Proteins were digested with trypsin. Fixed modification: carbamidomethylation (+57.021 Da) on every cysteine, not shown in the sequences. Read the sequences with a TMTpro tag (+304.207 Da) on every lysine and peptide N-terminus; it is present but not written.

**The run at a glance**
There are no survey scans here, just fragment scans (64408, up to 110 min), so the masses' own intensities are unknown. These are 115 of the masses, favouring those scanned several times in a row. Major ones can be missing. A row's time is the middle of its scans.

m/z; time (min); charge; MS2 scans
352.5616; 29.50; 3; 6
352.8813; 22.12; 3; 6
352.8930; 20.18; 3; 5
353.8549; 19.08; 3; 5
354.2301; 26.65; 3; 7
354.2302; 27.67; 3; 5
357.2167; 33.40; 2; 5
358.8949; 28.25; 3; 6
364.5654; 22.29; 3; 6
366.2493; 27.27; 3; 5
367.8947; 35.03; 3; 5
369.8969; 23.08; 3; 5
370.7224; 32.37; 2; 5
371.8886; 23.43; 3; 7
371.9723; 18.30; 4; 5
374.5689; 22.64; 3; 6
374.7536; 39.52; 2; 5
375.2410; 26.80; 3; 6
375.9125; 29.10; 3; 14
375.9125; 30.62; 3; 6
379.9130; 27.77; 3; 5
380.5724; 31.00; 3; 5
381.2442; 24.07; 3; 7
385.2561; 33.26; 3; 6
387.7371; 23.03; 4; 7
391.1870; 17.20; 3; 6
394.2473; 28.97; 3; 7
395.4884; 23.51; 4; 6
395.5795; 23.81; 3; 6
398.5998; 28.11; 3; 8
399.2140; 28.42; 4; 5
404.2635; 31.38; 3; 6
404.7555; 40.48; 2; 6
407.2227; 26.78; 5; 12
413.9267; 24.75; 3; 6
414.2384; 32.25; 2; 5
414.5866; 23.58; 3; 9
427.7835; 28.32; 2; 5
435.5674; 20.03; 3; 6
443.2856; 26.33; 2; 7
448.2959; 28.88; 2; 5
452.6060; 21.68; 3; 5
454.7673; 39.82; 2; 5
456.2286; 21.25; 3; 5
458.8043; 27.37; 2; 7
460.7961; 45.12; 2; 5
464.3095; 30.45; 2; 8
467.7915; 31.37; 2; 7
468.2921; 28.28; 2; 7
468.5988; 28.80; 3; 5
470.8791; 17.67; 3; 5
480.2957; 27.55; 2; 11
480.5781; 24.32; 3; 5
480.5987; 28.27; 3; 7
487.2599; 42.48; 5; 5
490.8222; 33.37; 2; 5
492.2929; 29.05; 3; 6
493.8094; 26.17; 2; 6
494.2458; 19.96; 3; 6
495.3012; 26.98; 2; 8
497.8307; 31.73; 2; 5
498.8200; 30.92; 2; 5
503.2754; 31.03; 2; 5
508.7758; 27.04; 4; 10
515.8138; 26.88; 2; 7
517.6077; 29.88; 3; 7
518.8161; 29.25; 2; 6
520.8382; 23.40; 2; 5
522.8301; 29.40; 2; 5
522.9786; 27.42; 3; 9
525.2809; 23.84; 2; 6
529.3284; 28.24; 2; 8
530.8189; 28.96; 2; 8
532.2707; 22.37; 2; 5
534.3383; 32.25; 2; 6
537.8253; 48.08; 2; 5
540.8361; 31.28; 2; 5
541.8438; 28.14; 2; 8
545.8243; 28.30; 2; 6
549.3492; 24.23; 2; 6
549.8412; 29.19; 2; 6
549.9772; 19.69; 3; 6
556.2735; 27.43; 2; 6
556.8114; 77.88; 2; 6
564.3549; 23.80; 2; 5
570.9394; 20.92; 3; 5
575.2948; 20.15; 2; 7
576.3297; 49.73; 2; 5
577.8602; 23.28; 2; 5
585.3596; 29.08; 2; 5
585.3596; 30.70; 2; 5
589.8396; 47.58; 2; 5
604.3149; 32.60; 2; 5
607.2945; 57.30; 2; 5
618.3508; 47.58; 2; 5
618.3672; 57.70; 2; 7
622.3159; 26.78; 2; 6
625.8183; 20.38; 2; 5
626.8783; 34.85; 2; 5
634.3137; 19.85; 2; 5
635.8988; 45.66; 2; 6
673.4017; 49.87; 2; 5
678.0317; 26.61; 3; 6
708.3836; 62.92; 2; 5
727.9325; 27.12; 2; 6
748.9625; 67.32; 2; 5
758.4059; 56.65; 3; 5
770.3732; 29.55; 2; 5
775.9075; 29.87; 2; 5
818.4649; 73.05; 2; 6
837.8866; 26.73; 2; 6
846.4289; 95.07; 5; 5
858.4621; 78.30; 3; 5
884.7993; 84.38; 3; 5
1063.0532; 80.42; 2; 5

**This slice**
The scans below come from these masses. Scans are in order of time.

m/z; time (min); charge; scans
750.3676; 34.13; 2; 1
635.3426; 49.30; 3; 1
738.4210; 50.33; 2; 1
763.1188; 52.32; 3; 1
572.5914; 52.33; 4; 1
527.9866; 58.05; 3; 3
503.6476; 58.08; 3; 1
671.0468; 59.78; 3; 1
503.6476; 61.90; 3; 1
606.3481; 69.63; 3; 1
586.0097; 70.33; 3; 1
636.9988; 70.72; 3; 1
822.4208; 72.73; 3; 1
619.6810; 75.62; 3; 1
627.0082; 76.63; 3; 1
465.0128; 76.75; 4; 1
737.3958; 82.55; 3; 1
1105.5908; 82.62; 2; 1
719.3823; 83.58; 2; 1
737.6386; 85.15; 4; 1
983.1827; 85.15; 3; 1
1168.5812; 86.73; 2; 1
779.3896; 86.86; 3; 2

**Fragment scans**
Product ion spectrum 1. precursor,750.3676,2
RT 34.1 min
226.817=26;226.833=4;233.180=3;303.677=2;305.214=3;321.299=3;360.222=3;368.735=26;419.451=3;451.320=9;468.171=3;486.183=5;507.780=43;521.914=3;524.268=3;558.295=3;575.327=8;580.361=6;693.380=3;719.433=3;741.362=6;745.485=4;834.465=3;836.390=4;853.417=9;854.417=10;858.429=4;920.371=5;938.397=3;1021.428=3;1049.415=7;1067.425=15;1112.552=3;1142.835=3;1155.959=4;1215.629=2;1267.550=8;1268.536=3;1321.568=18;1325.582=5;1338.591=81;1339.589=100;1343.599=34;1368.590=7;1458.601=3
Call: no peptide assigned

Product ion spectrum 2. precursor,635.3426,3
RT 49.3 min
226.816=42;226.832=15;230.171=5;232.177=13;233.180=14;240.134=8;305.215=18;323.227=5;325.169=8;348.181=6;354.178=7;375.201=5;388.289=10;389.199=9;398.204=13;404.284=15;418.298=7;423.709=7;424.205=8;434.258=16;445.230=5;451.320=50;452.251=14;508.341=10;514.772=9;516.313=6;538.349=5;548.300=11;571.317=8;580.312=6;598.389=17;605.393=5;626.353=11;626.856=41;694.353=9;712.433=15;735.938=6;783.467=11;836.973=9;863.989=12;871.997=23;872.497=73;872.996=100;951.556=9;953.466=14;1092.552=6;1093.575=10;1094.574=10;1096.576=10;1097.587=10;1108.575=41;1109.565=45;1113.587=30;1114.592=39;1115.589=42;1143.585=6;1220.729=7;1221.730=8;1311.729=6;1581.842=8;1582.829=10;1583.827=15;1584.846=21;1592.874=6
Call: M[Oxidation]QNTSAPAANFK
Confidence: high, 90%
Lower-ranked matches: -
Assigned peaks:
- 305.22: cleaved tag
- 451.32: y1
- 452.25: b1
- 516.31: b2-CH4SO
- 580.31: b2
- 598.39: y2
- 694.35: b3
- 712.43: y3
- 783.47: y4
- 951.56: y6
- 953.47: b6

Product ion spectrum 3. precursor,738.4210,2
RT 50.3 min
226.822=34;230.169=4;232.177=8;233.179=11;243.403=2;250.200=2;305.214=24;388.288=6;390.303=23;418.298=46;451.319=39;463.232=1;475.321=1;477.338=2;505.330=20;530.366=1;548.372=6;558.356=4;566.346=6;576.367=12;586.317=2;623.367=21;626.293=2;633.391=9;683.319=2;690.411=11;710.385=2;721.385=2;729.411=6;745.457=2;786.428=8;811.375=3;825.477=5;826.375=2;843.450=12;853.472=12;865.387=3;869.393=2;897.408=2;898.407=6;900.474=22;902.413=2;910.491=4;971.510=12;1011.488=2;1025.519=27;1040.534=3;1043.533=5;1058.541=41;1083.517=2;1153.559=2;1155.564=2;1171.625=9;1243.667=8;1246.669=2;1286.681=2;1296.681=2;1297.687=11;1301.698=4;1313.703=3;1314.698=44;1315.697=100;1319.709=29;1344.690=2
Call: ISAGGYGDK
Confidence: very high, 99%
Lower-ranked matches: -
Assigned peaks:
- 305.21: cleaved tag
- 390.30: a1
- 418.30: b1
- 451.32: y1
- 477.34: a2
- 505.33: b2
- 548.37: a3
- 558.36: b3-H2O
- 566.35: y2
- 576.37: b3
- 623.37: y3
- 633.39: b4
- 690.41: b5
- 729.41: parent-H2O++
- 786.43: y4
- 825.48: a6
- 843.45: y5
- 853.47: b6
- 900.47: y6
- 910.49: b7
- 971.51: y7
- 1025.52: b8
- 1040.53: y8-H2O
- 1058.54: y8

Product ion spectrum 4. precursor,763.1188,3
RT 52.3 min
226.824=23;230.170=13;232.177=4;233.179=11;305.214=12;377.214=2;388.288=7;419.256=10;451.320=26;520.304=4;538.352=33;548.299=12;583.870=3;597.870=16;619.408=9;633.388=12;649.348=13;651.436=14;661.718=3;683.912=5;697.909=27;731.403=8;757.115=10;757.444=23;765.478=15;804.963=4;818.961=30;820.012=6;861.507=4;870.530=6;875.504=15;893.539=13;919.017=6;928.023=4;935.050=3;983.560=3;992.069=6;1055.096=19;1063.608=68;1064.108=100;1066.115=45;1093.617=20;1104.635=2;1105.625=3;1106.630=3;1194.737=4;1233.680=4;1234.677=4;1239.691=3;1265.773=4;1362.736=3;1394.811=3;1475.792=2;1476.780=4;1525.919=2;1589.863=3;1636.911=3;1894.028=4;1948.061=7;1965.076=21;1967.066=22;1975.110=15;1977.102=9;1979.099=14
Call: NETLKAEQNLSK
Confidence: very high, 99%
Lower-ranked matches: -
Assigned peaks:
- 305.21: cleaved tag
- 419.26: b1
- 451.32: y1
- 520.30: a2
- 538.35: y2
- 548.30: b2
- 597.87: b5++
- 633.39: b6++
- 649.35: b3
- 651.44: y3
- 697.91: b7++
- 757.12: parent-H2O+++
- 757.44: parent-NH3+++
- 765.48: y4
- 818.96: b9++
- 820.01: y9++
- 870.53: y10++
- 875.50: b10++
- 893.54: y5
- 919.02: b11++
- 935.05: y11++
- 1093.62: y7
- 1194.74: b5
- 1265.77: b6
- 1394.81: b7
- 1525.92: y8
- 1636.91: b9

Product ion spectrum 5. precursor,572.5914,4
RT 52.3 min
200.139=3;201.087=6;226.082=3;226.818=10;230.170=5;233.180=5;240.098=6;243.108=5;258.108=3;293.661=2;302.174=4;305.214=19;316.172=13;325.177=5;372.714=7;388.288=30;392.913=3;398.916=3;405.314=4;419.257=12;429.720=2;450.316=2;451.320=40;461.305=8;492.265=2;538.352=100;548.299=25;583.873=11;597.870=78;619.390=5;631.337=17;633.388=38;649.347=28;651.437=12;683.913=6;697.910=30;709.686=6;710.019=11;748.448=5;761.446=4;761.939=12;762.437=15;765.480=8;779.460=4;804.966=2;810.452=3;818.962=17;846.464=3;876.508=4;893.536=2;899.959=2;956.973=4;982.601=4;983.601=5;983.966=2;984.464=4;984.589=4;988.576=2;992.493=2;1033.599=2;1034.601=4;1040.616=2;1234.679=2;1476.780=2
Same neutral mass as scan 4, at another charge and at about the same time. Recurring here: that scan's b6++, b7++, b9++, y1, y2, y3, y4 and y5.
Call: NETLKAEQNLSK
Confidence: very high, 99%
Lower-ranked matches: -
Assigned peaks:
- 201.09: internal AE
- 240.10: internal EQ-H2O
- 243.11: internal QN
- 258.11: internal EQ
- 305.21: cleaved tag
- 419.26: b1
- 451.32: y1
- 538.35: y2
- 548.30: b2
- 597.87: b5++
- 631.34: b3-H2O
- 633.39: b6++
- 649.35: b3
- 651.44: y3
- 697.91: b7++
- 748.45: y4-NH3
- 761.45: internal KAEQ
- 761.94: b8++
- 762.44: b4
- 765.48: y4
- 810.45: b9-NH3++
- 818.96: b9++
- 876.51: y5-NH3
- 893.54: y5

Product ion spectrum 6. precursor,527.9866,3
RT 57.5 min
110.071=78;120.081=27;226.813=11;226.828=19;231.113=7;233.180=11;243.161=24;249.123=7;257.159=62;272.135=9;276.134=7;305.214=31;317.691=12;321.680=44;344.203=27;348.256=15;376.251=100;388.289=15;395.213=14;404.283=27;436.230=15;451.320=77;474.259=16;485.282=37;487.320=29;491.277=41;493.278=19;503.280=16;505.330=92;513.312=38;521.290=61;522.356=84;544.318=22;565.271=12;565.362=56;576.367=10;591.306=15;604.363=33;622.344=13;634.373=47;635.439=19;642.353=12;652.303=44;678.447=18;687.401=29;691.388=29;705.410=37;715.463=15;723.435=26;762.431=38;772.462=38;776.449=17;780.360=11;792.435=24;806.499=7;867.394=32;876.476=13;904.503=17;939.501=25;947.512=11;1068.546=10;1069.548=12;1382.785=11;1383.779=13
Call: SELQNAIAK
Confidence: high, 90%
Lower-ranked matches: -
Assigned peaks:
- 305.21: cleaved tag
- 451.32: y1
- 503.28: b2-H2O
- 505.33: y2-NH3
- 521.29: b2
- 522.36: y2
- 634.37: b3
- 635.44: y3
- 762.43: b4
- 876.48: b5
- 947.51: b6
Likely interfering peptide: AHEFTFQQLR, 3+, precursor 527.62. Ions: b2 513.31, y4 544.32, b3 642.35, y5 691.39, y6 792.44, y7 939.50, y8 1068.55

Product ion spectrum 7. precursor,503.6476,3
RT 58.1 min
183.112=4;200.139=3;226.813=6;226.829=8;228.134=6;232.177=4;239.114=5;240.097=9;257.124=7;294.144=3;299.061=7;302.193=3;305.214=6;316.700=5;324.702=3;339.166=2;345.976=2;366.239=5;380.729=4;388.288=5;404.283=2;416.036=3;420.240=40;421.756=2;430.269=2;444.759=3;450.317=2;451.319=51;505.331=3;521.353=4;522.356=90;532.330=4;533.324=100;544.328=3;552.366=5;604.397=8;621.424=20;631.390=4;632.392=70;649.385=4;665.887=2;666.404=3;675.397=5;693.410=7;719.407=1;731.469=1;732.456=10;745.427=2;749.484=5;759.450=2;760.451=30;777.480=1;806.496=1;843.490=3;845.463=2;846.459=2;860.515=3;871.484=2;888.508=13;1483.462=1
Call: N[Deamidated]LVQQVAK
Confidence: very high, 99%
Lower-ranked matches: -
Assigned peaks:
- 200.14: internal VQ-CO
- 228.13: internal VQ
- 257.12: internal QQ
- 305.21: cleaved tag
- 420.24: b1
- 451.32: y1
- 505.33: a2
- 522.36: y2
- 533.32: b2
- 604.40: a3
- 621.42: y3
- 632.39: b3
- 731.47: y4-H2O
- 732.46: y4-NH3
- 749.48: y4
- 760.45: b4
- 860.52: y5-NH3
- 871.48: b5-NH3
- 888.51: b5

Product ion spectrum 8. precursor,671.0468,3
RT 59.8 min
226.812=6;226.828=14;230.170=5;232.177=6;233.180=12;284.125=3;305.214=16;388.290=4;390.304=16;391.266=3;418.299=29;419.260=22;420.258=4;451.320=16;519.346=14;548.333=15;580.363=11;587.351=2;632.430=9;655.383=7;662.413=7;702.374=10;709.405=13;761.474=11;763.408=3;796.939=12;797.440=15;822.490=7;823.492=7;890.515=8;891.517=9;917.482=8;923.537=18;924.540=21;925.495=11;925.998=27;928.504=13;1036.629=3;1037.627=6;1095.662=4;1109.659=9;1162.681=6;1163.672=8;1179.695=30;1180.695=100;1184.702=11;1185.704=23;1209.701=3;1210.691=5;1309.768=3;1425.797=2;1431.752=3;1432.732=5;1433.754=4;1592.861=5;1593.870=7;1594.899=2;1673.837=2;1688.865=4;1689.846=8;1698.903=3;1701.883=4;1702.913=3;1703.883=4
Call: NPADVDFNNLKR
Confidence: high, 90%
Lower-ranked matches: -
Assigned peaks:
- 305.21: cleaved tag
- 391.27: a1
- 419.26: b1
- 548.33: y6++
- 587.35: b3
- 655.38: y8++
- 702.37: b4
- 796.94: y11++
- 797.44: y11++ iso1
- 1095.66: y6
- 1210.69: y7
- 1309.77: y8
- 1592.86: y11
- 1593.87: y11 iso1

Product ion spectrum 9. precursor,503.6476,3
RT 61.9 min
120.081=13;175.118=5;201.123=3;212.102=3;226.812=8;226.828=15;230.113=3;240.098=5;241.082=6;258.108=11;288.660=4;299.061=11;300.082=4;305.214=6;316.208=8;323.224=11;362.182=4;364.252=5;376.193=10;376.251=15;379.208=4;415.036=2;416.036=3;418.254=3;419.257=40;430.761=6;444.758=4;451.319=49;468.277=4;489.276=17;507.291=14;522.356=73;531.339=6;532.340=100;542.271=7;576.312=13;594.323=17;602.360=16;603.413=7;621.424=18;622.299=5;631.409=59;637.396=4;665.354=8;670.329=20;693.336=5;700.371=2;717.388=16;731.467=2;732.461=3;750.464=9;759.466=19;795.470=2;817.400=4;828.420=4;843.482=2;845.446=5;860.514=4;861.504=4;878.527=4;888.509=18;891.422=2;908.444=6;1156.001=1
The same precursor as scan 7, but 4 min later. A modification may sit on another residue here, which would move the fragments between the two sites. Shared peaks include scan 7's b5, y1, y2 and y3.
Call: NLVQQ[Deamidated]VAK
Confidence: very high, 99%
Lower-ranked matches: -
Assigned peaks:
- 230.11: internal QQ[Deamidated]-CO
- 258.11: internal QQ[Deamidated]
- 305.21: cleaved tag
- 419.26: b1
- 451.32: y1
- 522.36: y2
- 532.34: b2
- 603.41: a3
- 621.42: y3
- 631.41: b3
- 731.47: a4
- 750.46: y4
- 759.47: b4
- 860.51: a5
- 861.50: y5-NH3
- 878.53: y5
- 888.51: b5

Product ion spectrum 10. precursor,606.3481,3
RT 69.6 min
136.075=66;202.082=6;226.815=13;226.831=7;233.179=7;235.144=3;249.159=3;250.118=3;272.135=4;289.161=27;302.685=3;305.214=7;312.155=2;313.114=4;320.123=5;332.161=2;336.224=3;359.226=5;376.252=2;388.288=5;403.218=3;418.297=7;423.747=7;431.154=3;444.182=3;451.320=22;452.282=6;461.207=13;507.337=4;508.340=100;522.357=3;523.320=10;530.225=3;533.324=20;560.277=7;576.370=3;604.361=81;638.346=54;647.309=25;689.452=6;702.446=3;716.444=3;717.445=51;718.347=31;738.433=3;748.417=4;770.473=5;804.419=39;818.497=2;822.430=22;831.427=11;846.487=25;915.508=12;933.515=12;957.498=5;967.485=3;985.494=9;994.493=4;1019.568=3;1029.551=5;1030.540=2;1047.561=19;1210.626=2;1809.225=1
Call: LN[Deamidated]AIESNYVGK
Confidence: very high, 99%
Lower-ranked matches: -
Assigned peaks:
- 136.08: Y immonium
- 202.08: internal SN
- 305.21: cleaved tag
- 418.30: b1
- 451.32: y1
- 508.34: y2
- 533.32: b2
- 576.37: a3
- 604.36: b3
- 689.45: a4
- 717.45: b4
- 770.47: y4
- 818.50: a5
- 846.49: b5
- 915.51: b6-H2O
- 933.52: b6
- 1019.57: a7
- 1029.55: b7-H2O
- 1030.54: b7-NH3
- 1047.56: b7
- 1210.63: b8

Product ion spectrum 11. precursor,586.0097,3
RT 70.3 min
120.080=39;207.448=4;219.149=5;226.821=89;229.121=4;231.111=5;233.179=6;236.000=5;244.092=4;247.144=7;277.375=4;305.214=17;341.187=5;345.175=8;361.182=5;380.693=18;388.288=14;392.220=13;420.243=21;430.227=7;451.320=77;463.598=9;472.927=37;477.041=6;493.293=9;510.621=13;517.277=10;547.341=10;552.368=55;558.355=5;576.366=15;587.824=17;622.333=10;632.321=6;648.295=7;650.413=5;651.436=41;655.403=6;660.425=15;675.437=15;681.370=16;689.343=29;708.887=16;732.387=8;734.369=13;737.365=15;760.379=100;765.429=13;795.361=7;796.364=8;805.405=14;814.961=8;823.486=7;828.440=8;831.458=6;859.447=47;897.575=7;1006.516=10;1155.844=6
Call: DPDGAVFVVTK
Confidence: very high, 99%
Lower-ranked matches: -
Assigned peaks:
- 120.08: F immonium
- 219.15: internal VF-CO
- 244.09: internal DGA
- 247.14: internal VF
- 305.21: cleaved tag
- 420.24: b1
- 451.32: y1
- 552.37: y2
- 632.32: b3
- 651.44: y3
- 689.34: b4
- 732.39: a5
- 760.38: b5
- 831.46: a6
- 859.45: b6
- 897.58: y5
- 1006.52: b7
Likely interfering peptide: ELLYHFASEADR, 3+, precursor 585.64. Ions: y3 361.18, b2 547.34, y6 648.30, b3 660.43, y7 795.36, b4 823.49

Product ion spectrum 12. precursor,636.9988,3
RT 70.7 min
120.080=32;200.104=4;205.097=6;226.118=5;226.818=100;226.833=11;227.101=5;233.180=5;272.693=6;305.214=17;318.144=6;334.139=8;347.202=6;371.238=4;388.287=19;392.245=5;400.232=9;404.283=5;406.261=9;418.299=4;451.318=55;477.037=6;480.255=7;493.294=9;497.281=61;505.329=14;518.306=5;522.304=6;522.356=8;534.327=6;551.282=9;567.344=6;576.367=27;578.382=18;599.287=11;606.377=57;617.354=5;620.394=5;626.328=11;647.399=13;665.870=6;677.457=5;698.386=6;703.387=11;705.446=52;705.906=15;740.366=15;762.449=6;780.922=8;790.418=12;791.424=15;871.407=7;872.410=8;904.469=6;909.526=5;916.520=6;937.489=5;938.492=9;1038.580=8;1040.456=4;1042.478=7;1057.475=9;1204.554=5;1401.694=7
Call: TSLVFGQ[Deamidated]MNEPPGAR
Confidence: very high, 98%
Lower-ranked matches: -
Assigned peaks:
- 120.08: F immonium
- 226.12: internal PGA
- 305.21: cleaved tag
- 334.14: internal FGQ[Deamidated]
- 400.23: y4
- 406.26: b1
- 480.26: y5-NH3
- 493.29: b2
- 497.28: y5
- 578.38: a3
- 606.38: b3
- 626.33: y6
- 705.45: b4
- 740.37: y7
- 871.41: y8
- 872.41: y8 iso1
- 909.53: b6
- 1038.58: b7
- 1040.46: y10-NH3
- 1057.48: y10
- 1204.55: y11

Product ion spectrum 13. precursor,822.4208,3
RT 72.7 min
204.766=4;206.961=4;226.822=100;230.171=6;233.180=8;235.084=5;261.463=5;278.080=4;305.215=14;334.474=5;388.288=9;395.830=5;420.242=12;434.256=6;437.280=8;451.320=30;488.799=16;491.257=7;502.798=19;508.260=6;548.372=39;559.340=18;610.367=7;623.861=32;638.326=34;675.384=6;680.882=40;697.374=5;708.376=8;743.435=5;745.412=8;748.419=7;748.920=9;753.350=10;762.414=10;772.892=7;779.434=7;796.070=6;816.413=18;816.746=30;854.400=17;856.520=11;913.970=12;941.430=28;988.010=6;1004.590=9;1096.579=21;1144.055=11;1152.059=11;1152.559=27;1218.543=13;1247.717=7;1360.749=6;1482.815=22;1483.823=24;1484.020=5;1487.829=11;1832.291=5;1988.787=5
Call: IRGELMIENYSTDFSGATR as its M+1 isotope
Confidence: very high, 99%
Lower-ranked matches: -
Assigned peaks:
- 305.22: cleaved tag
- 437.28: b5++
- 491.26: y5
- 502.80: b6++
- 559.34: b7++
- 623.86: b8++
- 638.33: y6
- 680.88: b9++
- 743.44: b4-NH3
- 753.35: y7
- 762.41: b10++
- 816.41: parent-NH3+++
- 816.75: parent-NH3+++ iso1
- 854.40: y8
- 856.52: b5-NH3
- 913.97: b13++
- 941.43: y9
- 1004.59: b6
- 1218.54: y11
- 1360.75: b9

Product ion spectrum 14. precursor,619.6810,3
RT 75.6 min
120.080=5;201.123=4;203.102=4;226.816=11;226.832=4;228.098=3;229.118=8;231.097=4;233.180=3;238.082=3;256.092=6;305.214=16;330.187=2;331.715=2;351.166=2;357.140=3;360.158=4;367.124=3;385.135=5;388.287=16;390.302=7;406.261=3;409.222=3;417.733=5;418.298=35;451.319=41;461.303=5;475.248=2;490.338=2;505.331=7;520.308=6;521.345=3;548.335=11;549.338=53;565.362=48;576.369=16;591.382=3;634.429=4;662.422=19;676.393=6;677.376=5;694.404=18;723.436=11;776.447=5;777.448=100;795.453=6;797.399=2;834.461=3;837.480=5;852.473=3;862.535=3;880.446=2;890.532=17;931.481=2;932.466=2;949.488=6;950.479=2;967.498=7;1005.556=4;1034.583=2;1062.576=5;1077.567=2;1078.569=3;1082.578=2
Call: IMIDLDGTENK
Confidence: very high, 99%
Lower-ranked matches: -
Assigned peaks:
- 201.12: internal ID-CO
- 203.10: internal TE-CO
- 229.12: internal ID
- 231.10: internal TE
- 305.21: cleaved tag
- 360.16: internal MID
- 390.30: a1
- 417.73: y5-H2O++
- 418.30: b1
- 451.32: y1
- 475.25: y6-H2O++
- 521.35: a2
- 548.34: y2-NH3
- 549.34: b2
- 565.36: y2
- 634.43: a3
- 662.42: b3
- 676.39: y3-H2O
- 677.38: y3-NH3
- 694.40: y3
- 777.45: b4
- 795.45: y4
- 834.46: y5-H2O
- 852.47: y5
- 862.54: a5
- 890.53: b5
- 949.49: y6-H2O
- 950.48: y6-NH3
- 967.50: y6
- 1005.56: b6
- 1034.58: a7
- 1062.58: b7

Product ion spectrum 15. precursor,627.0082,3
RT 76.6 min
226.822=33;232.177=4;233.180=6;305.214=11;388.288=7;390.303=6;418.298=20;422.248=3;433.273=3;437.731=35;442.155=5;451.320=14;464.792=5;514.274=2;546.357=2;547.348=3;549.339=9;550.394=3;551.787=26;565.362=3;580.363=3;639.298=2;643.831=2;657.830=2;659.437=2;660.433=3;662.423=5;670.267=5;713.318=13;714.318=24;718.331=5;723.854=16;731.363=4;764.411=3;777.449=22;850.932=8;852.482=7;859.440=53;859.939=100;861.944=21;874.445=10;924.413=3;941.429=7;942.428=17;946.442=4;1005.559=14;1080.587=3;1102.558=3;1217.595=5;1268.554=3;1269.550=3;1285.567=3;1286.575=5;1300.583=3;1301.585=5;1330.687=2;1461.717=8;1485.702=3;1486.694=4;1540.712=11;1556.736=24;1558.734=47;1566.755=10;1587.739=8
Against scan 14, this peptide measures about 21.98 Da heavier. The peaks in common include that scan's b1, b2, b3, b4, b6, y1 and y2.
Call: IMIDLDGTENK plus a sodium ion in place of a proton (+21.982 Da), site not determined
Confidence: high, 90%
Lower-ranked matches: -
Assigned peaks:
- 305.21: cleaved tag
- 390.30: a1
- 418.30: b1
- 437.73: y5++
- 451.32: y1
- 547.35: y2-H2O
- 549.34: b2
- 551.79: y7++
- 565.36: y2
- 662.42: b3
- 731.36: y10++
- 777.45: b4
- 1005.56: b6
- 1102.56: y7
- 1217.60: y8
- 1330.69: y9
- 1461.72: y10

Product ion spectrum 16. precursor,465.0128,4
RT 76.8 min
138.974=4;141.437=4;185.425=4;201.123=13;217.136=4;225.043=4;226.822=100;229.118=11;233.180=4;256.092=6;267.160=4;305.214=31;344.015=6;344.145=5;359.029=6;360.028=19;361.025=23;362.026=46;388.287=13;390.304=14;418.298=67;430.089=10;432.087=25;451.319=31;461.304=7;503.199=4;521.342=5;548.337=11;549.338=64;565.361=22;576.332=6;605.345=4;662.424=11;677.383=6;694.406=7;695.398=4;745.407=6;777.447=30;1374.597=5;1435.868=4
The same neutral mass as scan 14, at another charge. Shared peaks include that scan's b1, b2, b3, b4, y1, y2 and y3.
Call: IMIDLDGTENK
Confidence: very high, 99%
Lower-ranked matches: -
Assigned peaks:
- 201.12: internal ID-CO
- 229.12: internal ID
- 305.21: cleaved tag
- 344.15: internal DLD
- 390.30: a1
- 418.30: b1
- 451.32: y1
- 521.34: a2
- 548.34: y2-NH3
- 549.34: b2
- 565.36: y2
- 662.42: b3
- 677.38: y3-NH3
- 694.41: y3
- 777.45: b4

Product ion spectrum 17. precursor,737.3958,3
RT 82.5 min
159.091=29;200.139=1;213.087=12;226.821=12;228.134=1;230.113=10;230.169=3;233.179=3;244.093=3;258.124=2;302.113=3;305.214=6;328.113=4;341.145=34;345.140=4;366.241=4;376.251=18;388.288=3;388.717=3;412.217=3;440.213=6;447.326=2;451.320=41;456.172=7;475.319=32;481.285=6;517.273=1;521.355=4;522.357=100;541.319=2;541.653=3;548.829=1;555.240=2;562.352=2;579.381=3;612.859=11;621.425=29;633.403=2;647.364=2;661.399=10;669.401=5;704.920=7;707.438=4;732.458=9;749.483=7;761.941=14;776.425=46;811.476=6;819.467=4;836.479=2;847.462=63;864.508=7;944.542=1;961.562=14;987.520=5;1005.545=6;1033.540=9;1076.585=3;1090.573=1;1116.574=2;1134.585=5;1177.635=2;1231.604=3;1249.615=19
Call: AVWDAWTDPDQVAK
Confidence: very high, 99%
Lower-ranked matches: -
Assigned peaks:
- 159.09: W immonium
- 200.14: internal QV-CO
- 213.09: internal DP
- 228.13: internal QV
- 244.09: internal DQ
- 258.12: internal AW
- 302.11: internal WD
- 305.21: cleaved tag
- 328.11: internal DPD
- 341.15: internal PDQ
- 376.25: b1
- 440.21: internal PDQV
- 447.33: a2
- 451.32: y1
- 456.17: internal DPDQ
- 475.32: b2
- 481.29: y6++
- 522.36: y2
- 621.43: y3
- 633.40: a3
- 661.40: b3
- 732.46: y4-NH3
- 749.48: y4
- 776.43: b4
- 819.47: a5
- 847.46: b5
- 864.51: y5
- 944.54: y6-NH3
- 961.56: y6
- 1005.55: a6
- 1033.54: b6
- 1076.59: y7
- 1116.57: b7-H2O
- 1134.59: b7
- 1177.64: y8
- 1231.60: b8-H2O
- 1249.62: b8

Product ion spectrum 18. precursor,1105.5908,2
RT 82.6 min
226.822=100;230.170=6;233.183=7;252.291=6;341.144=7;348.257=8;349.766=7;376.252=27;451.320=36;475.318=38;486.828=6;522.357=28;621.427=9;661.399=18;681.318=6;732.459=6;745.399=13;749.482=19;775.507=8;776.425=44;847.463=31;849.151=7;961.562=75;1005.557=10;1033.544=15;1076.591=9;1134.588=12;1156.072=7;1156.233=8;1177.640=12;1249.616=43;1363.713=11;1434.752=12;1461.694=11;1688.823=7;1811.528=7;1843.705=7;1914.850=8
Same neutral mass as scan 17, in a different charge state and at about the same time. Recurring here: scan 17's b8, y1, y2, y3, y4, y6, y7 and y8.
Call: AVWDAWTDPDQVAK
Confidence: very high, 99%
Lower-ranked matches: -
Assigned peaks:
- 341.14: internal PDQ
- 348.26: a1
- 376.25: b1
- 451.32: y1
- 475.32: b2
- 522.36: y2
- 621.43: y3
- 661.40: b3
- 732.46: y4-NH3
- 749.48: y4
- 776.43: b4
- 847.46: b5
- 961.56: y6
- 1033.54: b6
- 1076.59: y7
- 1134.59: b7
- 1177.64: y8
- 1249.62: b8
- 1363.71: y9
- 1434.75: y10
- 1461.69: b10
- 1688.82: b12

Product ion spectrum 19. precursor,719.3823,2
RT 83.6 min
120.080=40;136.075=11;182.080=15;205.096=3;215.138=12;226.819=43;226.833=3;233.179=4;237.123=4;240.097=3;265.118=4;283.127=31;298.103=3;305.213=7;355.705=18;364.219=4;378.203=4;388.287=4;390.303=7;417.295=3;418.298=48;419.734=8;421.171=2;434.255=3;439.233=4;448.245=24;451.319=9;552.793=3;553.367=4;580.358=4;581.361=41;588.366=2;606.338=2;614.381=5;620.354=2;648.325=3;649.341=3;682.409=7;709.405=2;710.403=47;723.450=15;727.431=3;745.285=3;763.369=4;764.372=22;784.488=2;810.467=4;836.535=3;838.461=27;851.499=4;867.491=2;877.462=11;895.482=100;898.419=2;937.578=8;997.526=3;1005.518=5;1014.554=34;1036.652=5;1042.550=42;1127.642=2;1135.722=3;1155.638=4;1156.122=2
Call: LYEQGFITY
Confidence: very high, 99%
Lower-ranked matches: -
Assigned peaks:
- 120.08: F immonium
- 136.08: Y immonium
- 182.08: y1
- 205.10: internal GF
- 215.14: internal IT
- 265.12: y2-H2O
- 283.13: y2
- 305.21: cleaved tag
- 378.20: y3-H2O
- 390.30: a1
- 418.30: b1
- 421.17: internal YEQ
- 553.37: a2
- 581.36: b2
- 682.41: a3
- 710.40: b3
- 810.47: a4
- 838.46: b4
- 867.49: a5
- 895.48: b5
- 1014.55: a6
- 1042.55: b6
- 1127.64: a7
- 1155.64: b7

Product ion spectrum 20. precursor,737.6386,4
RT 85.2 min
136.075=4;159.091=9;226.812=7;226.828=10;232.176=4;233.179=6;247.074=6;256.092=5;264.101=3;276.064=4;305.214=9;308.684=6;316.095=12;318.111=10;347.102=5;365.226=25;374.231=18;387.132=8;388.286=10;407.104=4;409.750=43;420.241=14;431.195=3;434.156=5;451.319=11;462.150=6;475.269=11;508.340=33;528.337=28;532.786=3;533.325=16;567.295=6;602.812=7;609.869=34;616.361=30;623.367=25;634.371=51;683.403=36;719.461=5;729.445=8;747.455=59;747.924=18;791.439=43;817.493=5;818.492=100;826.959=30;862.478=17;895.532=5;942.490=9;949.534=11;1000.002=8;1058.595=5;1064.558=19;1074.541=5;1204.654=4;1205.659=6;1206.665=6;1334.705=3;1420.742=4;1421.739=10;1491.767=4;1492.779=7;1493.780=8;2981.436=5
Call: DITLAMDCAASEFYKDGK
Confidence: very high, 99%
Lower-ranked matches: -
Assigned peaks:
- 136.08: Y immonium
- 247.07: internal MD
- 276.06: internal DC
- 305.21: cleaved tag
- 318.11: internal AMD
- 347.10: internal DCA
- 407.10: internal MDC
- 420.24: b1
- 431.20: internal LAMD
- 451.32: y1
- 508.34: y2
- 528.34: y4++
- 533.33: b2
- 609.87: y5++
- 616.36: b3-H2O
- 623.37: y3
- 634.37: b3
- 683.40: y6++
- 719.46: a4
- 729.45: b4-H2O
- 747.46: b4
- 747.92: y7++
- 791.44: y8++
- 818.49: b5
- 826.96: y9++
- 862.48: y10++
- 942.49: y11++
- 949.53: b6
- 1000.00: y12++
- 1064.56: b7

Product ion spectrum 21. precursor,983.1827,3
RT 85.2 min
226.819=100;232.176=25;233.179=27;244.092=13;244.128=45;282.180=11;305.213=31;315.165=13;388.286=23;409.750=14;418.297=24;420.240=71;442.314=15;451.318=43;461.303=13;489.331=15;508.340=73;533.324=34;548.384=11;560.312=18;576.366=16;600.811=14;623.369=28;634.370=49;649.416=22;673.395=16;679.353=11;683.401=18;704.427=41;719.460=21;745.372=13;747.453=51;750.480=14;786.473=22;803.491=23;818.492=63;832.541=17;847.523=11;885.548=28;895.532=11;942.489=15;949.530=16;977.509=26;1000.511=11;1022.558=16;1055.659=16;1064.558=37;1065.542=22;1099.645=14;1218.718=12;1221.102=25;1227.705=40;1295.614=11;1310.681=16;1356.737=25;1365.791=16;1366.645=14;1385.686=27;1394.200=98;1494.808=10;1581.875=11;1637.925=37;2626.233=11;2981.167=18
The same neutral mass as scan 20, in a different charge state and at about the same time. The peaks in common include that scan's b5, b6, b7, y1, y2, y3, y6++ and y11++.
Call: DITLAMDCAASEFYKDGK
Confidence: very high, 99%
Lower-ranked matches: -
Assigned peaks:
- 305.21: cleaved tag
- 420.24: b1
- 451.32: y1
- 508.34: y2
- 533.32: b2
- 623.37: y3
- 634.37: b3
- 683.40: y6++
- 719.46: a4
- 747.45: b4
- 818.49: b5
- 942.49: y11++
- 949.53: b6
- 977.51: parent-NH3+++
- 1055.66: y4
- 1064.56: b7
- 1218.72: y5
- 1295.61: b9
- 1365.79: y6
- 1366.65: b10
- 1581.88: y8

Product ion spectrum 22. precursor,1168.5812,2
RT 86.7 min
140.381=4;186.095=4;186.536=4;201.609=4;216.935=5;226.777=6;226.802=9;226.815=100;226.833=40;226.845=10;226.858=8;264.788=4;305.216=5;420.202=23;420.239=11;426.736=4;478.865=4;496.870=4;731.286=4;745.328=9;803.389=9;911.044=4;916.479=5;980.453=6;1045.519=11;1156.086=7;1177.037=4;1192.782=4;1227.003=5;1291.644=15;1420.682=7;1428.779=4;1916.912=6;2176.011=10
Call: DGYYLEPTILFGQN[Deamidated]NMR
Confidence: moderate, 75%
Lower-ranked matches: DGYYLEPTILFGQ[Deamidated]NNMR (very low, 10%)
Assigned peaks for the first candidate:
- 305.22: cleaved tag
- 420.20: y3
- 420.24: b1
- 803.39: b4
- 916.48: b5
- 980.45: y8
- 1045.52: b6
- 1291.64: y11
- 1420.68: y12
- 1916.91: y16

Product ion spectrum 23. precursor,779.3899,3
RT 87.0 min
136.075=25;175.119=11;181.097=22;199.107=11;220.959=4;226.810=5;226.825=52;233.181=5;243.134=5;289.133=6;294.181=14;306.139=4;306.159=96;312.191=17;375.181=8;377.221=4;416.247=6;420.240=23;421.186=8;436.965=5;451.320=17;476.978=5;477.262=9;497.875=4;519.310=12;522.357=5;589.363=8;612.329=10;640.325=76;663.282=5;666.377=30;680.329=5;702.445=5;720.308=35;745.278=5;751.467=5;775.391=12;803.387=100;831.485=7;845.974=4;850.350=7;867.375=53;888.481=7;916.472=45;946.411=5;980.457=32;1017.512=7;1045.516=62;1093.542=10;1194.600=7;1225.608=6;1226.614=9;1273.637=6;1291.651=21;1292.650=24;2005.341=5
Call: DGYYLEPTILFGQNN[Deamidated]MR
Confidence: very high, 98%
Lower-ranked matches: -
Assigned peaks:
- 136.08: Y immonium
- 175.12: y1
- 181.10: internal PT-H2O
- 199.11: internal PT
- 243.13: internal LE
- 289.13: y2-NH3
- 294.18: internal PTI-H2O
- 306.16: y2
- 312.19: internal PTI
- 420.24: b1
- 421.19: y3
- 477.26: b2
- 612.33: a3
- 640.33: b3
- 663.28: y5
- 720.31: y6
- 775.39: a4
- 803.39: b4
- 850.35: y7-NH3
- 867.38: y7
- 888.48: a5
- 916.47: b5
- 980.46: y8
- 1045.52: b6
- 1093.54: y9
- 1194.60: y10
- 1225.61: b8-H2O
- 1226.61: b8-H2O iso1
- 1273.64: y11-H2O
- 1291.65: y11
- 1292.65: y11 iso1

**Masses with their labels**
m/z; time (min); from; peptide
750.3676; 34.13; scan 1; unknown
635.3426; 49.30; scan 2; M[Oxidation]QNTSAPAANFK
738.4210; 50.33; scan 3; ISAGGYGDK
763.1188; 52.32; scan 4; NETLKAEQNLSK
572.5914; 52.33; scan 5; NETLKAEQNLSK
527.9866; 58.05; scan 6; SELQNAIAK
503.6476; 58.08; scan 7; N[Deamidated]LVQQVAK
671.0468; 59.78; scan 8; NPADVDFNNLKR
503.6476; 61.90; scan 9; NLVQQ[Deamidated]VAK
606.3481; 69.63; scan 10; LN[Deamidated]AIESNYVGK
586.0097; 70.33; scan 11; DPDGAVFVVTK
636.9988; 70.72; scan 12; TSLVFGQ[Deamidated]MNEPPGAR
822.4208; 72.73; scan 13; IRGELMIENYSTDFSGATR as its M+1 isotope
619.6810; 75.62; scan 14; IMIDLDGTENK
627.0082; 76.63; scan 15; IMIDLDGTENK + a sodium ion in place of a proton (+21.982 Da) (site open)
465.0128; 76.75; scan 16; IMIDLDGTENK
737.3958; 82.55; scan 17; AVWDAWTDPDQVAK
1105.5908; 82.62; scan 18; AVWDAWTDPDQVAK
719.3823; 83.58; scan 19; LYEQGFITY
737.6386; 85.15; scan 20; DITLAMDCAASEFYKDGK
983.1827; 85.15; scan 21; DITLAMDCAASEFYKDGK
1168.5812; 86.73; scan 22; DGYYLEPTILFGQN[Deamidated]NMR (site uncertain)
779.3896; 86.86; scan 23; DGYYLEPTILFGQNN[Deamidated]MR